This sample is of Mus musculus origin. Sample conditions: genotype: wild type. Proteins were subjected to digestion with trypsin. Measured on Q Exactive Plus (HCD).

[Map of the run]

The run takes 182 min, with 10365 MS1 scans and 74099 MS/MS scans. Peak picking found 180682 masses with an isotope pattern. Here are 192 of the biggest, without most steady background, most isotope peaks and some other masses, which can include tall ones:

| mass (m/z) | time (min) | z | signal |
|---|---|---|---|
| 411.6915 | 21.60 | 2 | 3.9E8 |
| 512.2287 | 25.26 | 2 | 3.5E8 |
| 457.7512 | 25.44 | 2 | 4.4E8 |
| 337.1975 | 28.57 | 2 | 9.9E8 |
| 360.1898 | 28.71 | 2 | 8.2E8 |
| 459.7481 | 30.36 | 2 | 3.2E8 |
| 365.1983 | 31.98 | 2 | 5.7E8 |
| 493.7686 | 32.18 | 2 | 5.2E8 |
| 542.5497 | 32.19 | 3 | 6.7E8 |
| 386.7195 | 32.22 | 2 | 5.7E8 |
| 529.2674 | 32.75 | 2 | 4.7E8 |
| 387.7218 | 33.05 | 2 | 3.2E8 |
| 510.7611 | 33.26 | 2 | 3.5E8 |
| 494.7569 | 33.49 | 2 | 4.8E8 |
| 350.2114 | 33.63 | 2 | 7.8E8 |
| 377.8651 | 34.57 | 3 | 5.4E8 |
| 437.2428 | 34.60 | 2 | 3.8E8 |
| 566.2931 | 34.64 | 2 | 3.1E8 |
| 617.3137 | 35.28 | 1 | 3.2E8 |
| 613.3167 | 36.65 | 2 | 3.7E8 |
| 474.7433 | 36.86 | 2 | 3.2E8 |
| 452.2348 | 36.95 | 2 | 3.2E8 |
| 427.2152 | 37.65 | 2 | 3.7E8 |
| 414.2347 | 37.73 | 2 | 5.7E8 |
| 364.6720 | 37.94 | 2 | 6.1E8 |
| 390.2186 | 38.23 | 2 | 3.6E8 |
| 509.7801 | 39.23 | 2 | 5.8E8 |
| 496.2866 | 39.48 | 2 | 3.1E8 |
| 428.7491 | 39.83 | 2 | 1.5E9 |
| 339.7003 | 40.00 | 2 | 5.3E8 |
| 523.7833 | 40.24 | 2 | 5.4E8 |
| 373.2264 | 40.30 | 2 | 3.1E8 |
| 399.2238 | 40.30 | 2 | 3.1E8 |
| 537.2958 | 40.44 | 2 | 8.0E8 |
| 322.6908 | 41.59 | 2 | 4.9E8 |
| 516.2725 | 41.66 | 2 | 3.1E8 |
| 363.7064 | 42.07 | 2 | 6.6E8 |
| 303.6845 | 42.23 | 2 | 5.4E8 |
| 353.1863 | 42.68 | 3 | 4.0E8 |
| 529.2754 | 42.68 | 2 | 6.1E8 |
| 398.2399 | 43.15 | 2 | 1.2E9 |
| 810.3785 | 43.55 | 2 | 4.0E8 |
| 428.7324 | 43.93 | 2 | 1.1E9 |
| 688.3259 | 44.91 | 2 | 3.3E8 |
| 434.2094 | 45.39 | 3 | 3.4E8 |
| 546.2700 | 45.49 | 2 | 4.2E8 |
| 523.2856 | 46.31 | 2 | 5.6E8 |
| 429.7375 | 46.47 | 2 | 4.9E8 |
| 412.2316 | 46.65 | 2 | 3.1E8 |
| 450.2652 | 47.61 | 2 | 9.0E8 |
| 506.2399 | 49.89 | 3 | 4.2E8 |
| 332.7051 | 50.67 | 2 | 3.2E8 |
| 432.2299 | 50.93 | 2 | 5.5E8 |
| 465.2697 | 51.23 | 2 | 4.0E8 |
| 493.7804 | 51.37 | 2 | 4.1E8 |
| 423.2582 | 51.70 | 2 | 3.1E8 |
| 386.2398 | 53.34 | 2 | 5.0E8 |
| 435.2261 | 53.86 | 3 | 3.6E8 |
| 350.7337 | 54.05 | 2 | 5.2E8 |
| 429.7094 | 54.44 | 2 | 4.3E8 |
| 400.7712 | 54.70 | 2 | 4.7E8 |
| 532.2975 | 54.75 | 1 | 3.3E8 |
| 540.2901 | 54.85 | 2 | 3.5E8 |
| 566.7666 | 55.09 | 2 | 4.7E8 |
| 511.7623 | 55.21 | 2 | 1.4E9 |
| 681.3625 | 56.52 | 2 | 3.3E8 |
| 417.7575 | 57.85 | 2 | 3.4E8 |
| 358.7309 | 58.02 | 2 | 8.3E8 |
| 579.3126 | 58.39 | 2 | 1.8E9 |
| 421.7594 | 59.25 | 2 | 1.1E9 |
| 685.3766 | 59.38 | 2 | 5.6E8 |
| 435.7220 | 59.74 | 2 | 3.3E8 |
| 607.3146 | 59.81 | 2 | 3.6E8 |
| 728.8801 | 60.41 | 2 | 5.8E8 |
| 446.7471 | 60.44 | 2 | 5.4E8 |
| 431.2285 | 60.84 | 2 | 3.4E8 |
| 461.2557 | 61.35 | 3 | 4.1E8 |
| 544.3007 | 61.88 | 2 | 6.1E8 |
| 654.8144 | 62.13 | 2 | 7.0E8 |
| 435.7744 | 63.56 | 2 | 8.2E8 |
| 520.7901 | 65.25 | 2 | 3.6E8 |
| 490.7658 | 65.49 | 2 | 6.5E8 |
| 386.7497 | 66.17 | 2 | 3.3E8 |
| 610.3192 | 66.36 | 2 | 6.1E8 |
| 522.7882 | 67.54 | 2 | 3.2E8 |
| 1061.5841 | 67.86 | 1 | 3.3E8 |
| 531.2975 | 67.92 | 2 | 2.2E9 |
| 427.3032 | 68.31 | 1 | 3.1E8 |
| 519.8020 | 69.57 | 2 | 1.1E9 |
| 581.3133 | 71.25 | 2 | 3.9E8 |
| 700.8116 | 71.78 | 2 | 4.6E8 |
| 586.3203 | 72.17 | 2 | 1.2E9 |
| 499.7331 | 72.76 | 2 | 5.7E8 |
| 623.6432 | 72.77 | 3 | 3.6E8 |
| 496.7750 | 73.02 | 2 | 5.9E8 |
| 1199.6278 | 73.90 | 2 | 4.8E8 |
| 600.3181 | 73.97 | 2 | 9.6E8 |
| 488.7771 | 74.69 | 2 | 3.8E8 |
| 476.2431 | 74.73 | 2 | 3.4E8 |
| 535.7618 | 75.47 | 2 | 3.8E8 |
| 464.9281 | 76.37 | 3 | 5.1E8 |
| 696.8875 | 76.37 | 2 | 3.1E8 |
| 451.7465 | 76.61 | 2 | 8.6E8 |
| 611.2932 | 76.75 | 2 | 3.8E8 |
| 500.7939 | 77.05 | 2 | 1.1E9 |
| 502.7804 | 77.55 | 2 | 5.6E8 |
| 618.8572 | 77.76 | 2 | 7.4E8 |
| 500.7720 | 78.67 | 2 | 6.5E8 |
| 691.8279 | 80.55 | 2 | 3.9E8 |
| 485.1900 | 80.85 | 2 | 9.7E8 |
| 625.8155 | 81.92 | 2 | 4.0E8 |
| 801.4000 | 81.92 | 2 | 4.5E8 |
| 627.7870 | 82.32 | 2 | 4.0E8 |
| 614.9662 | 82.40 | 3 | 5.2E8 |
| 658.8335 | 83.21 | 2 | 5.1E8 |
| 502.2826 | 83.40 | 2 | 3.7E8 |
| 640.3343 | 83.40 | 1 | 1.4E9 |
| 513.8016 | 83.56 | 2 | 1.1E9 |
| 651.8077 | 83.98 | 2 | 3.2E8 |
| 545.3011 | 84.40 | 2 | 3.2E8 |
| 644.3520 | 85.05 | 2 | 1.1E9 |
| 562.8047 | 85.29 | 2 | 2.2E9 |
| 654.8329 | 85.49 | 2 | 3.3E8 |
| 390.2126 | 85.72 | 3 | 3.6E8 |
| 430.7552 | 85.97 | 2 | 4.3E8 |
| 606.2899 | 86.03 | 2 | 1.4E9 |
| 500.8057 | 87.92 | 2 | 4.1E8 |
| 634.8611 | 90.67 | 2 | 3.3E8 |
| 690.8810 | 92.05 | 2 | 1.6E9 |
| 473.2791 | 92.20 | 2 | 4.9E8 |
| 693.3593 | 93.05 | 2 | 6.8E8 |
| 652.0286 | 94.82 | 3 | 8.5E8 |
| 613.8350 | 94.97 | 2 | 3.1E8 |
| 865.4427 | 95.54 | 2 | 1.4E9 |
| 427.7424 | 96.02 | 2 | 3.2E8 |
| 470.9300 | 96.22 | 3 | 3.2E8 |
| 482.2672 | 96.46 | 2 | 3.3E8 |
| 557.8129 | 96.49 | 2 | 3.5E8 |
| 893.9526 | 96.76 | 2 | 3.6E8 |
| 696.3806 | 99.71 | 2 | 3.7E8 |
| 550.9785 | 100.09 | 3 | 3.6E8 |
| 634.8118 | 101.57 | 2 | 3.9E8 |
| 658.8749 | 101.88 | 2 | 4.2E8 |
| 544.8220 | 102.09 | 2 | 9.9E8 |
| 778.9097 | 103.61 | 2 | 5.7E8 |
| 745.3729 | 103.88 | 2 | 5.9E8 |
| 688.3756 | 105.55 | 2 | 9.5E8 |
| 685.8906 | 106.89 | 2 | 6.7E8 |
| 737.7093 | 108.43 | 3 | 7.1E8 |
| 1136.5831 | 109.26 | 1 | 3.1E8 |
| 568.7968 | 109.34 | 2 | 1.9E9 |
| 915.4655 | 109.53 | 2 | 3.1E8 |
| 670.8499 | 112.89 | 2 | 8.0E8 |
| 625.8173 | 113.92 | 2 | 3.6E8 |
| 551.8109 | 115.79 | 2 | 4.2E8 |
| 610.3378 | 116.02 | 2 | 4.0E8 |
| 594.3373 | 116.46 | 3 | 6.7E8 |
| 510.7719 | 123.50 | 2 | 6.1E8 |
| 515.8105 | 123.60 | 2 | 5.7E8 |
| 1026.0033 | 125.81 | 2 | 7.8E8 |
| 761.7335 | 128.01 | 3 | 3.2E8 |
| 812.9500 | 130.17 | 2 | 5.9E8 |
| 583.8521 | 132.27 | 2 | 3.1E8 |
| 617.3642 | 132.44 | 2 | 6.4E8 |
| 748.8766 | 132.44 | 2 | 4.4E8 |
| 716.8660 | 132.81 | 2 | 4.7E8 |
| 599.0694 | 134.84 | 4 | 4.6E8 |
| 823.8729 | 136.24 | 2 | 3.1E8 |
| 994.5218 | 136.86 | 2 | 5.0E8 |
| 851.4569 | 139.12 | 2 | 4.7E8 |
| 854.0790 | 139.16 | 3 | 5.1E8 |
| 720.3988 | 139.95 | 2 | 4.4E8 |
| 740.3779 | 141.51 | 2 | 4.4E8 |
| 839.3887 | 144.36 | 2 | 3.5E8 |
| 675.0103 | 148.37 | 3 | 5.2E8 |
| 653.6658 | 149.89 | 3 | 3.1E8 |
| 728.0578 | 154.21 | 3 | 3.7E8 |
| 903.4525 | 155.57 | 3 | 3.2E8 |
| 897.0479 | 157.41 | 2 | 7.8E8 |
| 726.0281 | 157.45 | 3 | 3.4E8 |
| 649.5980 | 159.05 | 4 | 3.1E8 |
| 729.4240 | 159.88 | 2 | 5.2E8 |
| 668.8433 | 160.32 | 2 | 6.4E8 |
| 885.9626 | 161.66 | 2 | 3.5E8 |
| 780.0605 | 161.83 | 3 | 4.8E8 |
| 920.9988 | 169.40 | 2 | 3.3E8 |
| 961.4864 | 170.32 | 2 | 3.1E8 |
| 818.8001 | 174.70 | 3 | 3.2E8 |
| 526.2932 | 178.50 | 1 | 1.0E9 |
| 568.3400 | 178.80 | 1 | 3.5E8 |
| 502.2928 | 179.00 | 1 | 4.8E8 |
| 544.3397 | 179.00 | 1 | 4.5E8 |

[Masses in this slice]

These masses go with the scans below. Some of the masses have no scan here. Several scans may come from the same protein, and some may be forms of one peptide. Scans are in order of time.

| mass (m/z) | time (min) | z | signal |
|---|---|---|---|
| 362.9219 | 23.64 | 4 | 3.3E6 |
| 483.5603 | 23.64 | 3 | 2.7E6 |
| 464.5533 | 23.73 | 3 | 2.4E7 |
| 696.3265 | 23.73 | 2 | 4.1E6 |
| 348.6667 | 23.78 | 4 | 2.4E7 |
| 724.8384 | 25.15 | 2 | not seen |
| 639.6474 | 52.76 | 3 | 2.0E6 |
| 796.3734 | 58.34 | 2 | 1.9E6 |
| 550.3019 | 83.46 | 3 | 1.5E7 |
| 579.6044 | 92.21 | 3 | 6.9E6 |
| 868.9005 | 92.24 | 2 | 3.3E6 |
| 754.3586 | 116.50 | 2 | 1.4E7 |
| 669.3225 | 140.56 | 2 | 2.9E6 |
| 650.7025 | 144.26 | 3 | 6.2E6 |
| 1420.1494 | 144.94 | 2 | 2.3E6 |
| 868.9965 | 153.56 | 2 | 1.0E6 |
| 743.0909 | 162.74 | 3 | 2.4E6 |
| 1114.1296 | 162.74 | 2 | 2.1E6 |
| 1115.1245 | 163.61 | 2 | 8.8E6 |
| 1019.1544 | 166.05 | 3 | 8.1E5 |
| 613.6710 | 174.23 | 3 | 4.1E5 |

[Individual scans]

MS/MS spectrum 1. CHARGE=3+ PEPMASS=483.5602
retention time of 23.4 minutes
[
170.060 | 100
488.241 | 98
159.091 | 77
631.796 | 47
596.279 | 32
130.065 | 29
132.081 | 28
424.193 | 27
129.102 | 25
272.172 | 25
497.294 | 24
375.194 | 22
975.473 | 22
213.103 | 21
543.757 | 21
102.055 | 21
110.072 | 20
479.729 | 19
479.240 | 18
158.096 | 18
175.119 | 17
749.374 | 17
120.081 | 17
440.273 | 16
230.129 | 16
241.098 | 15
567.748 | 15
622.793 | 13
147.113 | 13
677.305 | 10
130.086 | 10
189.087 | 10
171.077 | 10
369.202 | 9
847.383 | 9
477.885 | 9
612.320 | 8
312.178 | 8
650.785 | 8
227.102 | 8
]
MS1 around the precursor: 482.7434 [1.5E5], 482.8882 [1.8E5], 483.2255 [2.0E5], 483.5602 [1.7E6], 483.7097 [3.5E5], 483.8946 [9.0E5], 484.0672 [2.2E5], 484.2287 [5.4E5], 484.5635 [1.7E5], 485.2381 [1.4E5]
Peak labels:
m/z 147.113: y1 +K
m/z 497.294: y3 +H(cam)R
m/z 612.320: y4 +D
m/z 749.374: y5 +H
m/z 375.194: y5++
m/z 975.473: y7 +PE
m/z 488.241: y7++
m/z 596.279: y9++ +SE
m/z 631.796: y10++ +A
m/z 129.102: y1-H2O
m/z 130.086: y1-NH3
m/z 479.240: y7-H2O++
m/z 479.729: y7-NH3++
m/z 543.757: y8-H2O++
m/z 622.793: y10-H2O++
m/z 230.129: a2
m/z 477.885: parent-NH3+++
m/z 227.102: internal EP
m/z 102.055: imm E
m/z 110.072: imm H
m/z 159.091: imm W
Proposed sequence: WASEPEHDH(cam)RK
Est. probability: 0.65
Could also be: WASEPEHD(cam)HRK - 0.05; something else - 0.30

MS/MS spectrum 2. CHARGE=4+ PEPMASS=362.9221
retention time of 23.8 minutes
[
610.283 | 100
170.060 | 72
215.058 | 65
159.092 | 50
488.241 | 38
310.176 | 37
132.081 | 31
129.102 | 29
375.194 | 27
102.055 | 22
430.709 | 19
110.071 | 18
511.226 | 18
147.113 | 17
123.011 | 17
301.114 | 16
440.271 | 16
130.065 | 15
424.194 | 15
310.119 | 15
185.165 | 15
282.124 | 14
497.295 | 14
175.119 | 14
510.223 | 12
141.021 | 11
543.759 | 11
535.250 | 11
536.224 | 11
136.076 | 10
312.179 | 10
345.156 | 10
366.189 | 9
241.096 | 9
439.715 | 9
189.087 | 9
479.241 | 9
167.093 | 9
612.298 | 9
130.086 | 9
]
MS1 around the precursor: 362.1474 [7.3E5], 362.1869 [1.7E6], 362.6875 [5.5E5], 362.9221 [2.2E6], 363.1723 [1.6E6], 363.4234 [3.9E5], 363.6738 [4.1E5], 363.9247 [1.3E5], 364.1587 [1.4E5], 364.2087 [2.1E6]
Peak labels:
m/z 147.113: y1 +K
m/z 497.295: y3 +H(cam)R
m/z 375.194: y5++ +HD
m/z 439.715: y6++ +E
m/z 488.241: y7++ +P
m/z 345.156: b3 +WAS
m/z 129.102: y1-H2O
m/z 130.086: y1-NH3
m/z 366.189: y5-H2O++
m/z 430.709: y6-H2O++
m/z 543.759: y8-H2O++
m/z 102.055: imm E
m/z 110.071: imm H
m/z 159.092: imm W
Proposed sequence: WASEPEHDH(cam)RK
Est. probability: 0.35
Could also be: WASEPEH(cam)DHRK - 0.30; something else - 0.35

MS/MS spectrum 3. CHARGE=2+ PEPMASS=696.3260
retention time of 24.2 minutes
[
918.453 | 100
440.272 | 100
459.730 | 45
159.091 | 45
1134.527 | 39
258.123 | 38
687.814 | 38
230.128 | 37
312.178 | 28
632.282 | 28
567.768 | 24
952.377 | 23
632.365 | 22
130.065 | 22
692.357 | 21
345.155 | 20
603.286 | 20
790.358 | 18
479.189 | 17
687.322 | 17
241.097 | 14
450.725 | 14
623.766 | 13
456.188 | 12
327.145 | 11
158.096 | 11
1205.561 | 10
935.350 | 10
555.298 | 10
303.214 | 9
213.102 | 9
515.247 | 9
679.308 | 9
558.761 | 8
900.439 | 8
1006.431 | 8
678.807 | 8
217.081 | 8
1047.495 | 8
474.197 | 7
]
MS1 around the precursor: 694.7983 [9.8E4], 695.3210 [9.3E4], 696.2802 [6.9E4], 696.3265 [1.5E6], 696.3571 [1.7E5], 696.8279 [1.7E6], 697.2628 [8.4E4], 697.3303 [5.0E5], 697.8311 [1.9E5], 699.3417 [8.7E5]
Peak labels:
m/z 303.214: y2 +RK
m/z 440.272: y3 +H
m/z 555.298: y4 +D
m/z 692.357: y5 +H
m/z 918.453: y7 +PE
m/z 459.730: y7++
m/z 1047.495: y8 +E
m/z 1134.527: y9 +S
m/z 567.768: y9++
m/z 1205.561: y10 +A
m/z 603.286: y10++
m/z 258.123: b2 +WA
m/z 345.155: b3 +S
m/z 474.197: b4 +E
m/z 952.377: b8
m/z 900.439: y7-H2O
m/z 450.725: y7-H2O++
m/z 515.247: y8-H2O++
m/z 558.761: y9-H2O++
m/z 327.145: b3-H2O
m/z 456.188: b4-H2O
m/z 230.128: a2
m/z 687.322: parent-H2O++
m/z 687.814: parent-NH3++
m/z 217.081: internal SE
m/z 479.189: internal PEHD
m/z 159.091: imm W
Proposed sequence: WASEPEHDHRK
Est. probability: 0.99

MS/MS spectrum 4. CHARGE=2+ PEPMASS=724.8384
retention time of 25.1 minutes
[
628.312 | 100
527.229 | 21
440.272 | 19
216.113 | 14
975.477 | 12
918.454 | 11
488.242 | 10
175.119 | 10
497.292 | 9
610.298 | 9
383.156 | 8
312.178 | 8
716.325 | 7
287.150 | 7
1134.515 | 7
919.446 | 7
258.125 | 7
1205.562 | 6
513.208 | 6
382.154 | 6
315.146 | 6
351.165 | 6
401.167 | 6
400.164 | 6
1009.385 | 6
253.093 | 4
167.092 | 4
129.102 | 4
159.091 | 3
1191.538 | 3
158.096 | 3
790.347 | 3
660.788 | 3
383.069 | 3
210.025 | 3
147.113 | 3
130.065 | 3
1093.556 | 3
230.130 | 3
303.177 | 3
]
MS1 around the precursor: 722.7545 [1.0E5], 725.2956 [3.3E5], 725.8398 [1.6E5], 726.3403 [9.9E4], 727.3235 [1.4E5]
Peak labels:
m/z 147.113: y1 +K
m/z 440.272: y3 +HR
m/z 918.454: y7
m/z 1134.515: y9 +SE
m/z 1205.562: y10 +A
m/z 315.146: b2 +(cam)-WA
m/z 1009.385: b8
m/z 129.102: y1-H2O
m/z 513.208: b4-H2O
m/z 216.113: a1
m/z 287.150: a2
m/z 716.325: parent-NH3++
m/z 159.091: imm W
Proposed sequence: (cam)-WASEPEHDHRK
Est. probability: 0.40
Could also be: something else - 0.60

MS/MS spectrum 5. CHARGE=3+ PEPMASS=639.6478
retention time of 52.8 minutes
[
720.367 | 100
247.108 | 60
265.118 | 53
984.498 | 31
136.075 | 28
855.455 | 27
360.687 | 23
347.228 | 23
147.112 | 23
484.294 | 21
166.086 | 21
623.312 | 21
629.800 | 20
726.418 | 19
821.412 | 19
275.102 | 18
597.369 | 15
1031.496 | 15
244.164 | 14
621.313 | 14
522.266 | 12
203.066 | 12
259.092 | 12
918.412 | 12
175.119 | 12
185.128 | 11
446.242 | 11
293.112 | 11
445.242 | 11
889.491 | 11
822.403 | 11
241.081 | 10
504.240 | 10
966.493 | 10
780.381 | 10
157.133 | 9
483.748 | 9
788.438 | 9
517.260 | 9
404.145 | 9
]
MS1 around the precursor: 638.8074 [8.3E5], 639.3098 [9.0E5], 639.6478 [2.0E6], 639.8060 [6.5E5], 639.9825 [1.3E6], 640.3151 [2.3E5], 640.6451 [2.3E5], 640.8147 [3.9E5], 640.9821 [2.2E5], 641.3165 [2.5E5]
Peak labels:
m/z 522.266: y4
m/z 623.312: y5 +T
m/z 720.367: y6 +P
m/z 360.687: y6++
m/z 821.412: y7 +T
m/z 185.128: b2 +LA
m/z 780.381: b7
m/z 504.240: b10-H2O++
m/z 157.133: a2
m/z 136.075: imm Y
Proposed sequence: LAVC(cam)HQASASATPTSRPY
Est. probability: 0.90

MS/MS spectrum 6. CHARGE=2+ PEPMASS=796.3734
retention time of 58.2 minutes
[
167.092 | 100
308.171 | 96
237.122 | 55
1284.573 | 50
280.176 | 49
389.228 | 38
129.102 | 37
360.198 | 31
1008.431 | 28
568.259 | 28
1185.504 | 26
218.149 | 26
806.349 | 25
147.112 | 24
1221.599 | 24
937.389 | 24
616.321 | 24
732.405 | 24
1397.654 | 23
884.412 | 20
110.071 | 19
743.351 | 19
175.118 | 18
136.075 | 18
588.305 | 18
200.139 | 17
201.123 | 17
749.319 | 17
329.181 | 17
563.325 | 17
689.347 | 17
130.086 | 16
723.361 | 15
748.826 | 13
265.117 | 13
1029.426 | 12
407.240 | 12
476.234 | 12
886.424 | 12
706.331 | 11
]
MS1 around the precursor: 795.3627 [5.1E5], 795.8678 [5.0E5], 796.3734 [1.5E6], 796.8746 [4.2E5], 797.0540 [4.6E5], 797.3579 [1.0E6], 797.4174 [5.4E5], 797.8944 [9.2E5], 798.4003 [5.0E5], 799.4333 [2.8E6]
Peak labels:
m/z 147.112: y1 +K
m/z 218.149: y2 +A
m/z 476.234: y4 +EE
m/z 706.331: y6 +TE
m/z 1029.426: y8 +C(cam)Y
m/z 1185.504: y10 +GV
m/z 1284.573: y11 +V
m/z 1397.654: y12 +L
m/z 308.171: b2 +H(cam)L
m/z 407.240: b3 +V
m/z 563.325: b5 +GV
m/z 723.361: b6 +C(cam)
m/z 886.424: b7 +Y
m/z 129.102: y1-H2O
m/z 130.086: y1-NH3
m/z 200.139: y2-H2O
m/z 201.123: y2-NH3
m/z 329.181: y3-H2O
m/z 389.228: b3-H2O
m/z 167.092: a1
m/z 280.176: a2
m/z 237.122: internal YT-CO
m/z 265.117: internal YT
m/z 110.071: imm H
m/z 136.075: imm Y
Proposed sequence: H(cam)LVGVC(cam)YTEEEAK
Est. probability: 0.60
Could also be: (cam)-HLVGVC(cam)YTEEEAK - 0.30

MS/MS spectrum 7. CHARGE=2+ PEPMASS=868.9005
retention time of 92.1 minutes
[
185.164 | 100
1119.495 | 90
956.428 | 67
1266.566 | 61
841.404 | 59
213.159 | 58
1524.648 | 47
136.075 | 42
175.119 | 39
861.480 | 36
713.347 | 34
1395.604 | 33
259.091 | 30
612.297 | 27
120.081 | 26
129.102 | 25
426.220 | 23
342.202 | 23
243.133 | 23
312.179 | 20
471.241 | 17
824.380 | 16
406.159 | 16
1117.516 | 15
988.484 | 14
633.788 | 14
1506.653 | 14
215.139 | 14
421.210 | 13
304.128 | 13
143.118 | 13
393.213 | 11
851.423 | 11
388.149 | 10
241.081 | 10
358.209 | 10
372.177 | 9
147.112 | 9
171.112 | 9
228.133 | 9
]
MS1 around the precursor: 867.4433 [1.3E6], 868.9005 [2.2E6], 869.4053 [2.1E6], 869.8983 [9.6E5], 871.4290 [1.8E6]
Peak labels:
m/z 175.119: y1 +R
m/z 312.179: y2 +H
m/z 426.220: y3 +N
m/z 612.297: y4 +W
m/z 713.347: y5 +T
m/z 841.404: y6 +Q
m/z 421.210: y6++
m/z 956.428: y7 +N(deam)
m/z 1119.495: y8 +Y
m/z 1266.566: y9 +F
m/z 633.788: y9++
m/z 1395.604: y10 +E
m/z 1524.648: y11 +E
m/z 213.159: b2 +VI
m/z 342.202: b3 +E
m/z 471.241: b4 +E
m/z 824.380: y6-NH3
m/z 1506.653: y11-H2O
m/z 185.164: a2
m/z 215.139: internal IE-CO
m/z 241.081: internal EE-H2O
m/z 243.133: internal IE
m/z 259.091: internal EE
m/z 372.177: internal IEE
m/z 388.149: internal EEF-H2O
m/z 406.159: internal EEF
m/z 120.081: imm F
m/z 136.075: imm Y
Proposed sequence: VIEEFYN(deam)QTWNHR
Est. probability: 0.99

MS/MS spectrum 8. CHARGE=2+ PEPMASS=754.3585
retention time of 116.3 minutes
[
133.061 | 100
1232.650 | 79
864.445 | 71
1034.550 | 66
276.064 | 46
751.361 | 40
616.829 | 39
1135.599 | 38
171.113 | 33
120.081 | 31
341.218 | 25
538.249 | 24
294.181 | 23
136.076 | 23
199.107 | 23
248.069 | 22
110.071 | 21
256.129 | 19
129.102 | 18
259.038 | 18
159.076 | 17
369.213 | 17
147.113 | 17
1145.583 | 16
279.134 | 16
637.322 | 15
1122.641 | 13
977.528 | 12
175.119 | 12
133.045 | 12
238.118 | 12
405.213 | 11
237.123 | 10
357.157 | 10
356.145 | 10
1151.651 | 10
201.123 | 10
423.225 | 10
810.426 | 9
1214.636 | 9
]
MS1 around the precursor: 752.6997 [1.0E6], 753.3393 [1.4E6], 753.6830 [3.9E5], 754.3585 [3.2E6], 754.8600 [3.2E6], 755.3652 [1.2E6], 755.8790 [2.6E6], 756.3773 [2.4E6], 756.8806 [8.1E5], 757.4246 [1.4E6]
Peak labels:
m/z 147.113: y1 +K
m/z 294.181: y2 +F
m/z 423.225: y3 +E
m/z 538.249: y4 +D
m/z 637.322: y5 +V
m/z 751.361: y6 +N
m/z 864.445: y7 +L
m/z 977.528: y8 +I
m/z 1034.550: y9 +G
m/z 1135.599: y10 +T
m/z 1232.650: y11 +P
m/z 616.829: y11++
m/z 276.064: b2 +DC(cam)
m/z 129.102: y1-H2O
m/z 405.213: y3-H2O
m/z 1214.636: y11-H2O
m/z 248.069: a2
m/z 159.076: internal TG
m/z 171.113: internal GI
m/z 199.107: internal PT
m/z 238.118: internal PTG-H2O
m/z 256.129: internal PTG
m/z 341.218: internal ILN
m/z 369.213: internal PTGI
m/z 120.081: imm F
Proposed sequence: DC(cam)PTGILNVDEFK
Est. probability: 0.99

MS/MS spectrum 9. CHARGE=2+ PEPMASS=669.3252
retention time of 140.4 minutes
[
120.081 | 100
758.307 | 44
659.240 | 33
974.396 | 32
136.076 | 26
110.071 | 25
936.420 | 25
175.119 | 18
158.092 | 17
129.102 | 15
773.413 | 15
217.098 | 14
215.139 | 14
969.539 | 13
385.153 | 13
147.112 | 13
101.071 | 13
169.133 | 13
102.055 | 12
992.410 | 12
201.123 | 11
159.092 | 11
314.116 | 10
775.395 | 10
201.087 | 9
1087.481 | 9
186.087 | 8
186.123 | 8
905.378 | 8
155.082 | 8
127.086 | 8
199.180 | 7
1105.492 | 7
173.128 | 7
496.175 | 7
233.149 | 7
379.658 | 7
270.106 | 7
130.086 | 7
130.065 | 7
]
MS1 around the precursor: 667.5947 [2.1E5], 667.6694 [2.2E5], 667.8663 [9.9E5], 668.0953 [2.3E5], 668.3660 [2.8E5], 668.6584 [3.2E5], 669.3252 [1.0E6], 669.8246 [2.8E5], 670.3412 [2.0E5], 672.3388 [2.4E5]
Peak labels:
m/z 233.149: y2 +LT
m/z 496.175: b5
m/z 659.240: b6 +Y
m/z 758.307: b7 +V
m/z 379.658: b7++
m/z 905.378: b8 +F
m/z 992.410: b9 +S
m/z 1105.492: b10 +L
m/z 102.055: y1-H2O
m/z 215.139: y2-H2O
m/z 974.396: b9-H2O
m/z 1087.481: b10-H2O
m/z 173.128: internal SL-CO
m/z 201.123: internal SL
m/z 110.071: imm H
m/z 120.081: imm F
m/z 136.076: imm Y
Proposed sequence: HGGEDYVFSLLT
Est. probability: 0.99

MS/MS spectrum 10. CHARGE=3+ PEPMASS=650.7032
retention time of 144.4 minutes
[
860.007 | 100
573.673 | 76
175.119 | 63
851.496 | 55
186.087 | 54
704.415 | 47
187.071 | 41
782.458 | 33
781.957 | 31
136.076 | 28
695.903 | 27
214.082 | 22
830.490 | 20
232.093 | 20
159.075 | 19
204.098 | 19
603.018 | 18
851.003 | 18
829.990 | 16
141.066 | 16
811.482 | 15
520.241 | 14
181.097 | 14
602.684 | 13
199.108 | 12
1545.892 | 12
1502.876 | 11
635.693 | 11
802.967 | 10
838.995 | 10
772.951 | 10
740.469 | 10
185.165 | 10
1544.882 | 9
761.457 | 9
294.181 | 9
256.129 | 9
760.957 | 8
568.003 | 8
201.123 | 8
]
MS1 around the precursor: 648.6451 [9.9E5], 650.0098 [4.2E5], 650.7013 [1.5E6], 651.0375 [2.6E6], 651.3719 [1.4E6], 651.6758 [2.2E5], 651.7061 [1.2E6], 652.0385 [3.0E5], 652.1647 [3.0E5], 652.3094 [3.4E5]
Peak labels:
m/z 175.119: y1 +R
m/z 704.415: y11++
m/z 760.957: y12++ +I
m/z 811.482: y13++ +T
m/z 860.007: y14++ +P
m/z 573.673: y14+++
m/z 602.684: y15+++ +S
m/z 232.093: b2 +(cam)-SS
m/z 695.903: y11-NH3++
m/z 802.967: y13-NH3++
m/z 851.003: y14-H2O++
m/z 851.496: y14-NH3++
m/z 214.082: b2-H2O
m/z 204.098: a2
m/z 181.097: internal PT-H2O
m/z 199.108: internal PT
m/z 201.123: internal SL
m/z 136.076: imm Y
m/z 603.018: y15+++ isotope
m/z 761.457: y12++ isotope
Proposed sequence: (cam)-SSPTIPSRLYSLLFRR
Est. probability: 0.40
Could also be: something else - 0.60

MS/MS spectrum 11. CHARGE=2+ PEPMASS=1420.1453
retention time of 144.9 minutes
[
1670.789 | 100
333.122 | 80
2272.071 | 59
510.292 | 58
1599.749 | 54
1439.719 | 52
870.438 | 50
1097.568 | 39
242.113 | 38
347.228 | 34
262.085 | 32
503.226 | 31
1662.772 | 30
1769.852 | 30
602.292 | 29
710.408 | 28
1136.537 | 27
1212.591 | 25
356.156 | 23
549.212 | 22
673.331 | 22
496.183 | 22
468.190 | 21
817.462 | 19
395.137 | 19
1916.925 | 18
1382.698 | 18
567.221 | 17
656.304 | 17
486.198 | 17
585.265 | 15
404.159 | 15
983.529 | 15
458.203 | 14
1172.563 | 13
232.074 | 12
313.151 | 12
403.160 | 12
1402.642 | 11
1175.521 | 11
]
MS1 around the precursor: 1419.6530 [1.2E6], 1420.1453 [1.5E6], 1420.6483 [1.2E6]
Peak labels:
m/z 347.228: y3 +SLK
m/z 510.292: y4 +Y
m/z 710.408: y6 +SI
m/z 870.438: y7 +C(cam)
m/z 983.529: y8 +I
m/z 1097.568: y9 +N
m/z 1212.591: y10 +D
m/z 1382.698: y12 +GL
m/z 1439.719: y13 +G
m/z 1599.749: y14 +C(cam)
m/z 1670.789: y15 +A
m/z 1769.852: y16 +V
m/z 1916.925: y17 +F
m/z 2272.071: y21
m/z 1136.537: y21++
m/z 262.085: b2 +TC(cam)
m/z 333.122: b3 +A
m/z 496.183: b4 +Y
m/z 567.221: b5 +A
m/z 549.212: b5-H2O
m/z 468.190: a4
m/z 232.074: internal C(cam)A
m/z 242.113: internal PSG
m/z 313.151: internal APSG
m/z 356.156: internal PSGN
m/z 395.137: internal C(cam)AY
m/z 503.226: internal PSGNF
m/z 602.292: internal PSGNFV
Proposed sequence: TC(cam)AYAPSGNFVAC(cam)GGLDNIC(cam)SIYSLK with an M+1 precursor
Est. probability: 0.90

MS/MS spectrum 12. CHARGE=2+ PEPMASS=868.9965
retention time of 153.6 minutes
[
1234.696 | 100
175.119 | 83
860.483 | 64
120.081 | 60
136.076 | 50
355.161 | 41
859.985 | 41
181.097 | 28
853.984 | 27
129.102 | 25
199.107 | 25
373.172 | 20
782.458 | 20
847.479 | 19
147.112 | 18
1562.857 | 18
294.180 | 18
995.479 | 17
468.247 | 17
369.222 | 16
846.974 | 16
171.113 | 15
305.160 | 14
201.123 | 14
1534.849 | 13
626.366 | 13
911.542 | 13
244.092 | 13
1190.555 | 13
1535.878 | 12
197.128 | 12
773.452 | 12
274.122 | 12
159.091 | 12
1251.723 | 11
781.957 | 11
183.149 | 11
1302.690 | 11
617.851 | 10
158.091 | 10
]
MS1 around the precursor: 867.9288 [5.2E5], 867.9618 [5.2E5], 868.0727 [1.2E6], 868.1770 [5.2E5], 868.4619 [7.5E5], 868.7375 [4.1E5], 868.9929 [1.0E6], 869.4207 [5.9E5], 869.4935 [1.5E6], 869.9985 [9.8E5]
Peak labels:
m/z 175.119: y1 +R
m/z 911.542: y7
m/z 1251.723: y10 +PSR
m/z 626.366: y10++
m/z 781.957: y13++ +PTI
m/z 373.172: b4
m/z 1562.857: b14
m/z 158.091: y1-NH3
m/z 305.160: y2-NH3
m/z 1234.696: y10-NH3
m/z 617.851: y10-NH3++
m/z 355.161: b4-H2O
m/z 468.247: b5-H2O
m/z 859.985: parent-H2O++
m/z 171.113: internal PT-CO
m/z 181.097: internal PT-H2O
m/z 199.107: internal PT
m/z 201.123: internal SL
m/z 120.081: imm F
m/z 136.076: imm Y
m/z 782.458: y13++ isotope
m/z 860.483: parent-H2O++ isotope
Proposed sequence: SSPTIPSRLYSLLFR
Est. probability: 0.90

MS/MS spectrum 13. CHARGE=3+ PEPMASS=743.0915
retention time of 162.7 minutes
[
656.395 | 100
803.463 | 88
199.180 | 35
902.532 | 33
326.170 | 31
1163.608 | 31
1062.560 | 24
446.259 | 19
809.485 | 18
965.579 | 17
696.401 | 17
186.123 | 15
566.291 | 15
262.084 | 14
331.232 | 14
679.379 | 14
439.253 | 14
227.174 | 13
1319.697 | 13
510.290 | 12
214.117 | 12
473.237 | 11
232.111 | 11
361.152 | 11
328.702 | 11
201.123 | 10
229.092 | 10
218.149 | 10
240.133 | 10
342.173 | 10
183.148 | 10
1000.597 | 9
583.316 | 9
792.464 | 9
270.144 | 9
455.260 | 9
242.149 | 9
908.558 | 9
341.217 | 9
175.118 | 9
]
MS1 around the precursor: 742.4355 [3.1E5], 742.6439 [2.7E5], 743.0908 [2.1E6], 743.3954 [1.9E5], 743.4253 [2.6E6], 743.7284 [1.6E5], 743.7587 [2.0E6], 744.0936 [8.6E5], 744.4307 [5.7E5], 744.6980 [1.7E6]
Peak labels:
m/z 218.149: y2 +AK
m/z 331.232: y3 +L
m/z 446.259: y4 +D
m/z 656.395: y6 +PI
m/z 328.702: y6++
m/z 803.463: y7 +F
m/z 902.532: y8 +V
m/z 1062.560: y9 +C(cam)
m/z 1163.608: y10 +T
m/z 1319.697: y12 +GV
m/z 227.174: b2 +LI
m/z 341.217: b3 +N
m/z 455.260: b5 +GG
m/z 696.401: b8 +IAG
m/z 809.485: b9 +L
m/z 908.558: b10 +V
m/z 965.579: b11 +G
m/z 201.123: y2-NH3
m/z 679.379: b8-NH3
m/z 792.464: b9-NH3
m/z 199.180: a2
m/z 229.092: internal NGG
m/z 242.149: internal GIA
m/z 262.084: internal TC(cam)
m/z 326.170: internal PID
m/z 342.173: internal INGG
m/z 361.152: internal VTC(cam)
m/z 439.253: internal PIDL
m/z 473.237: internal FPID
m/z 510.290: internal PIDLA
Proposed sequence: LINGGIAGLVGVTC(cam)VFPIDLAK
Est. probability: 0.99

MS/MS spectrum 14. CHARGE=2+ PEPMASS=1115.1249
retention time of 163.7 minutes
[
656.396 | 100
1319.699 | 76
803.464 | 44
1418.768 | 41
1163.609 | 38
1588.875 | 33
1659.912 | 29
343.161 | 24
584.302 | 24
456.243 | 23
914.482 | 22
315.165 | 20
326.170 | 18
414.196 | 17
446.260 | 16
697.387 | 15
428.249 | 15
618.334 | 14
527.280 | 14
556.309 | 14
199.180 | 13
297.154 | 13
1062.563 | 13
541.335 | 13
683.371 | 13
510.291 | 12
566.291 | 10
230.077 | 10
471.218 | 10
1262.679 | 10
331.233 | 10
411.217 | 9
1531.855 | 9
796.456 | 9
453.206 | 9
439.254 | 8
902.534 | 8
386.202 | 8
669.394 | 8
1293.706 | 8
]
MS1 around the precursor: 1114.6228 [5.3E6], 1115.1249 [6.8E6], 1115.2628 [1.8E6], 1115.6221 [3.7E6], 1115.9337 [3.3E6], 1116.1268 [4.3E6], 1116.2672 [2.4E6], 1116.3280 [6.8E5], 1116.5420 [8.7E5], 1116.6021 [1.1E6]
Peak labels:
m/z 331.233: y3 +LAK
m/z 446.260: y4 +D
m/z 656.396: y6 +PI
m/z 803.464: y7 +F
m/z 902.534: y8 +V
m/z 1062.563: y9 +C(cam)
m/z 1163.609: y10 +T
m/z 1262.679: y11 +V
m/z 1319.699: y12 +G
m/z 1418.768: y13 +V
m/z 1531.855: y14 +L
m/z 1588.875: y15 +G
m/z 1659.912: y16 +A
m/z 456.243: b5
m/z 697.387: b8 +IAG
m/z 428.249: y4-H2O
m/z 541.335: y5-H2O
m/z 199.180: a2
m/z 669.394: a8
m/z 230.077: internal N(deam)GG
m/z 326.170: internal PID
m/z 343.161: internal IN(deam)GG
m/z 439.254: internal PIDL
m/z 510.291: internal PIDLA
Proposed sequence: LIN(deam)GGIAGLVGVTC(cam)VFPIDLAK with an M+1 precursor
Est. probability: 0.90

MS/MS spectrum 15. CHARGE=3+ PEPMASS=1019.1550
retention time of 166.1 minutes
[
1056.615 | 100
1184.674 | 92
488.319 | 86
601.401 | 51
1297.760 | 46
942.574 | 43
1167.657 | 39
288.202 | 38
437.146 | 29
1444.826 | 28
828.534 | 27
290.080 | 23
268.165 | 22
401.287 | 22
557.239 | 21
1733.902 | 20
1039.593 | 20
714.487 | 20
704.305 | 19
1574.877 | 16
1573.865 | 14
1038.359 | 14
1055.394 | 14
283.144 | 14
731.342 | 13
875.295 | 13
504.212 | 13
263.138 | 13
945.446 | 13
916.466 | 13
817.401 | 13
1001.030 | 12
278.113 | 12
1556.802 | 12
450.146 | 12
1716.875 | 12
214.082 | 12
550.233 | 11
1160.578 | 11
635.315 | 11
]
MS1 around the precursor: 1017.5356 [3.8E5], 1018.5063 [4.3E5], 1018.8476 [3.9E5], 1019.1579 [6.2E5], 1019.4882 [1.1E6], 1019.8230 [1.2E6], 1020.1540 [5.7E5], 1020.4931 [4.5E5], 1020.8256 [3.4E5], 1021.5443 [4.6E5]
Peak labels:
m/z 288.202: y2 +IR
m/z 401.287: y3 +I
m/z 488.319: y4 +S
m/z 601.401: y5 +L
m/z 714.487: y6 +L
m/z 828.534: y7 +N
m/z 942.574: y8 +N
m/z 1056.615: y9 +N
m/z 1184.674: y10 +Q
m/z 1297.760: y11 +L
m/z 1444.826: y12 +F
m/z 1573.865: y13 +E
m/z 1733.902: y14 +C(cam)
m/z 1001.030: y17++ +PAV
m/z 1055.394: b8
m/z 1039.593: y9-NH3
m/z 1167.657: y10-NH3
m/z 1716.875: y14-NH3
m/z 450.146: b4-H2O
m/z 875.295: b7-NH3
m/z 1038.359: b8-NH3
m/z 268.165: internal PAV
m/z 278.113: internal YN
m/z 290.080: internal C(cam)E
m/z 437.146: internal C(cam)EF
m/z 550.233: internal C(cam)EFL
m/z 557.239: internal PAVC(cam)E
m/z 704.305: internal PAVC(cam)EF
m/z 1574.877: y13 isotope
Proposed sequence: GC(cam)SYFYNYPAVC(cam)EFLQNNNLLSIIR
Est. probability: 0.99

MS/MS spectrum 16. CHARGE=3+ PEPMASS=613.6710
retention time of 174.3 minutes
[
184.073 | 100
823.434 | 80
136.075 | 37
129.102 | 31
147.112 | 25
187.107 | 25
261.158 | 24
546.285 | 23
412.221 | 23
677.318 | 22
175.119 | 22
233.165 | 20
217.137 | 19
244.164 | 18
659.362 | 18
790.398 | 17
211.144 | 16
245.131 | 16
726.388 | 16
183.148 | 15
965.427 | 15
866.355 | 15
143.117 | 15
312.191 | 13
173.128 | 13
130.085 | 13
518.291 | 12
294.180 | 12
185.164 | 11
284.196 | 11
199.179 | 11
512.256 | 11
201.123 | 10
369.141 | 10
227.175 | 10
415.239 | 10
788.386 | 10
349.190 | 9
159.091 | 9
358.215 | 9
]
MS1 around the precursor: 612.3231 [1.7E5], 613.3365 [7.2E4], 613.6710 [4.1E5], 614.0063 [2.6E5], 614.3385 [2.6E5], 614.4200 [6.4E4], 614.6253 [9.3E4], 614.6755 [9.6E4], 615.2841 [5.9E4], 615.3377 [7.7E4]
Peak labels:
m/z 147.112: y1 +K
m/z 349.190: y3 +AM
m/z 512.256: y4 +Y
m/z 726.388: y6 +LT
m/z 823.434: y7 +P
m/z 412.221: y7++
m/z 245.131: b2 +ML
m/z 358.215: b3 +L
m/z 677.318: b6 +MMG
m/z 790.398: b7 +L
m/z 129.102: y1-H2O
m/z 130.085: y1-NH3
m/z 217.137: a2
m/z 284.196: internal GLL
m/z 294.180: internal PLT-H2O
m/z 312.191: internal PLT
m/z 415.239: internal MGLL
m/z 136.075: imm Y
Proposed sequence: MLLMMGLLLPLTYAMK
Est. probability: 0.99

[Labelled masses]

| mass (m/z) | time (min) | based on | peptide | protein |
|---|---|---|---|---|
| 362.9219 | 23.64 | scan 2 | WASEPEHDH(cam)RK (only a guess) | Cyc1, if the peptide is right |
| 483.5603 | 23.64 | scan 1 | WASEPEHDH(cam)RK (uncertain) | Cyc1, if the peptide is right |
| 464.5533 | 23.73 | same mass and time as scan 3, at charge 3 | WASEPEHDHRK | Cyc1 |
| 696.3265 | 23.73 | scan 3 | WASEPEHDHRK | Cyc1 |
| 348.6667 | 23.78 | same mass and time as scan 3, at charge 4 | WASEPEHDHRK | Cyc1 |
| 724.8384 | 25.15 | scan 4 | (cam)-WASEPEHDHRK (only a guess) | Cyc1, if the peptide is right |
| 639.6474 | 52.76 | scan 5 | LAVC(cam)HQASASATPTSRPY | Slc25a18 |
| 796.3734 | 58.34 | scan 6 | H(cam)LVGVC(cam)YTEEEAK (site uncertain) | Cyc1 |
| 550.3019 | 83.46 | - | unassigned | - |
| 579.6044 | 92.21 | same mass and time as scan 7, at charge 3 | VIEEFYN(deam)QTWNHR | Slc2a1 |
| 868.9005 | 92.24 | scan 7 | VIEEFYN(deam)QTWNHR | Slc2a1 |
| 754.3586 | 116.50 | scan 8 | DC(cam)PTGILNVDEFK | Hpca |
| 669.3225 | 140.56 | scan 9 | HGGEDYVFSLLT | Cyc1 |
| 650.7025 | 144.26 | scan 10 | (cam)-SSPTIPSRLYSLLFRR (only a guess) | Uqcr10, if the peptide is right |
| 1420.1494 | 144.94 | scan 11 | TC(cam)AYAPSGNFVAC(cam)GGLDNIC(cam)SIYSLK with an M+1 precursor | - |
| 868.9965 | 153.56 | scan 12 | SSPTIPSRLYSLLFR | Uqcr10 |
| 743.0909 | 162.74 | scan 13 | LINGGIAGLVGVTC(cam)VFPIDLAK | Slc25a18 |
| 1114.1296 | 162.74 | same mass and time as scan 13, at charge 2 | LINGGIAGLVGVTC(cam)VFPIDLAK | Slc25a18 |
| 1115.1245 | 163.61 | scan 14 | LIN(deam)GGIAGLVGVTC(cam)VFPIDLAK with an M+1 precursor | Slc25a18 |
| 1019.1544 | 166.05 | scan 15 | GC(cam)SYFYNYPAVC(cam)EFLQNNNLLSIIR | Ppp3cb |
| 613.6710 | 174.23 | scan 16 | MLLMMGLLLPLTYAMK | Cyc1 |

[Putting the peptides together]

- Scans 3, 6, 9 and 16: 4 peptides of Cytochrome c1, heme protein, mitochondrial (Cyc1, Q9D0M3). These scans cover residues 134-146, 205-216, 276-286 and 292-307 of its 325 residues. Scans 1, 2 and 4 may belong here too.
- Scans 5, 13 and 14: 2 peptides of Mitochondrial glutamate carrier 2 (Slc25a18, Q9DB41). These scans cover residues 17-38 and 141-158 of its 320 residues.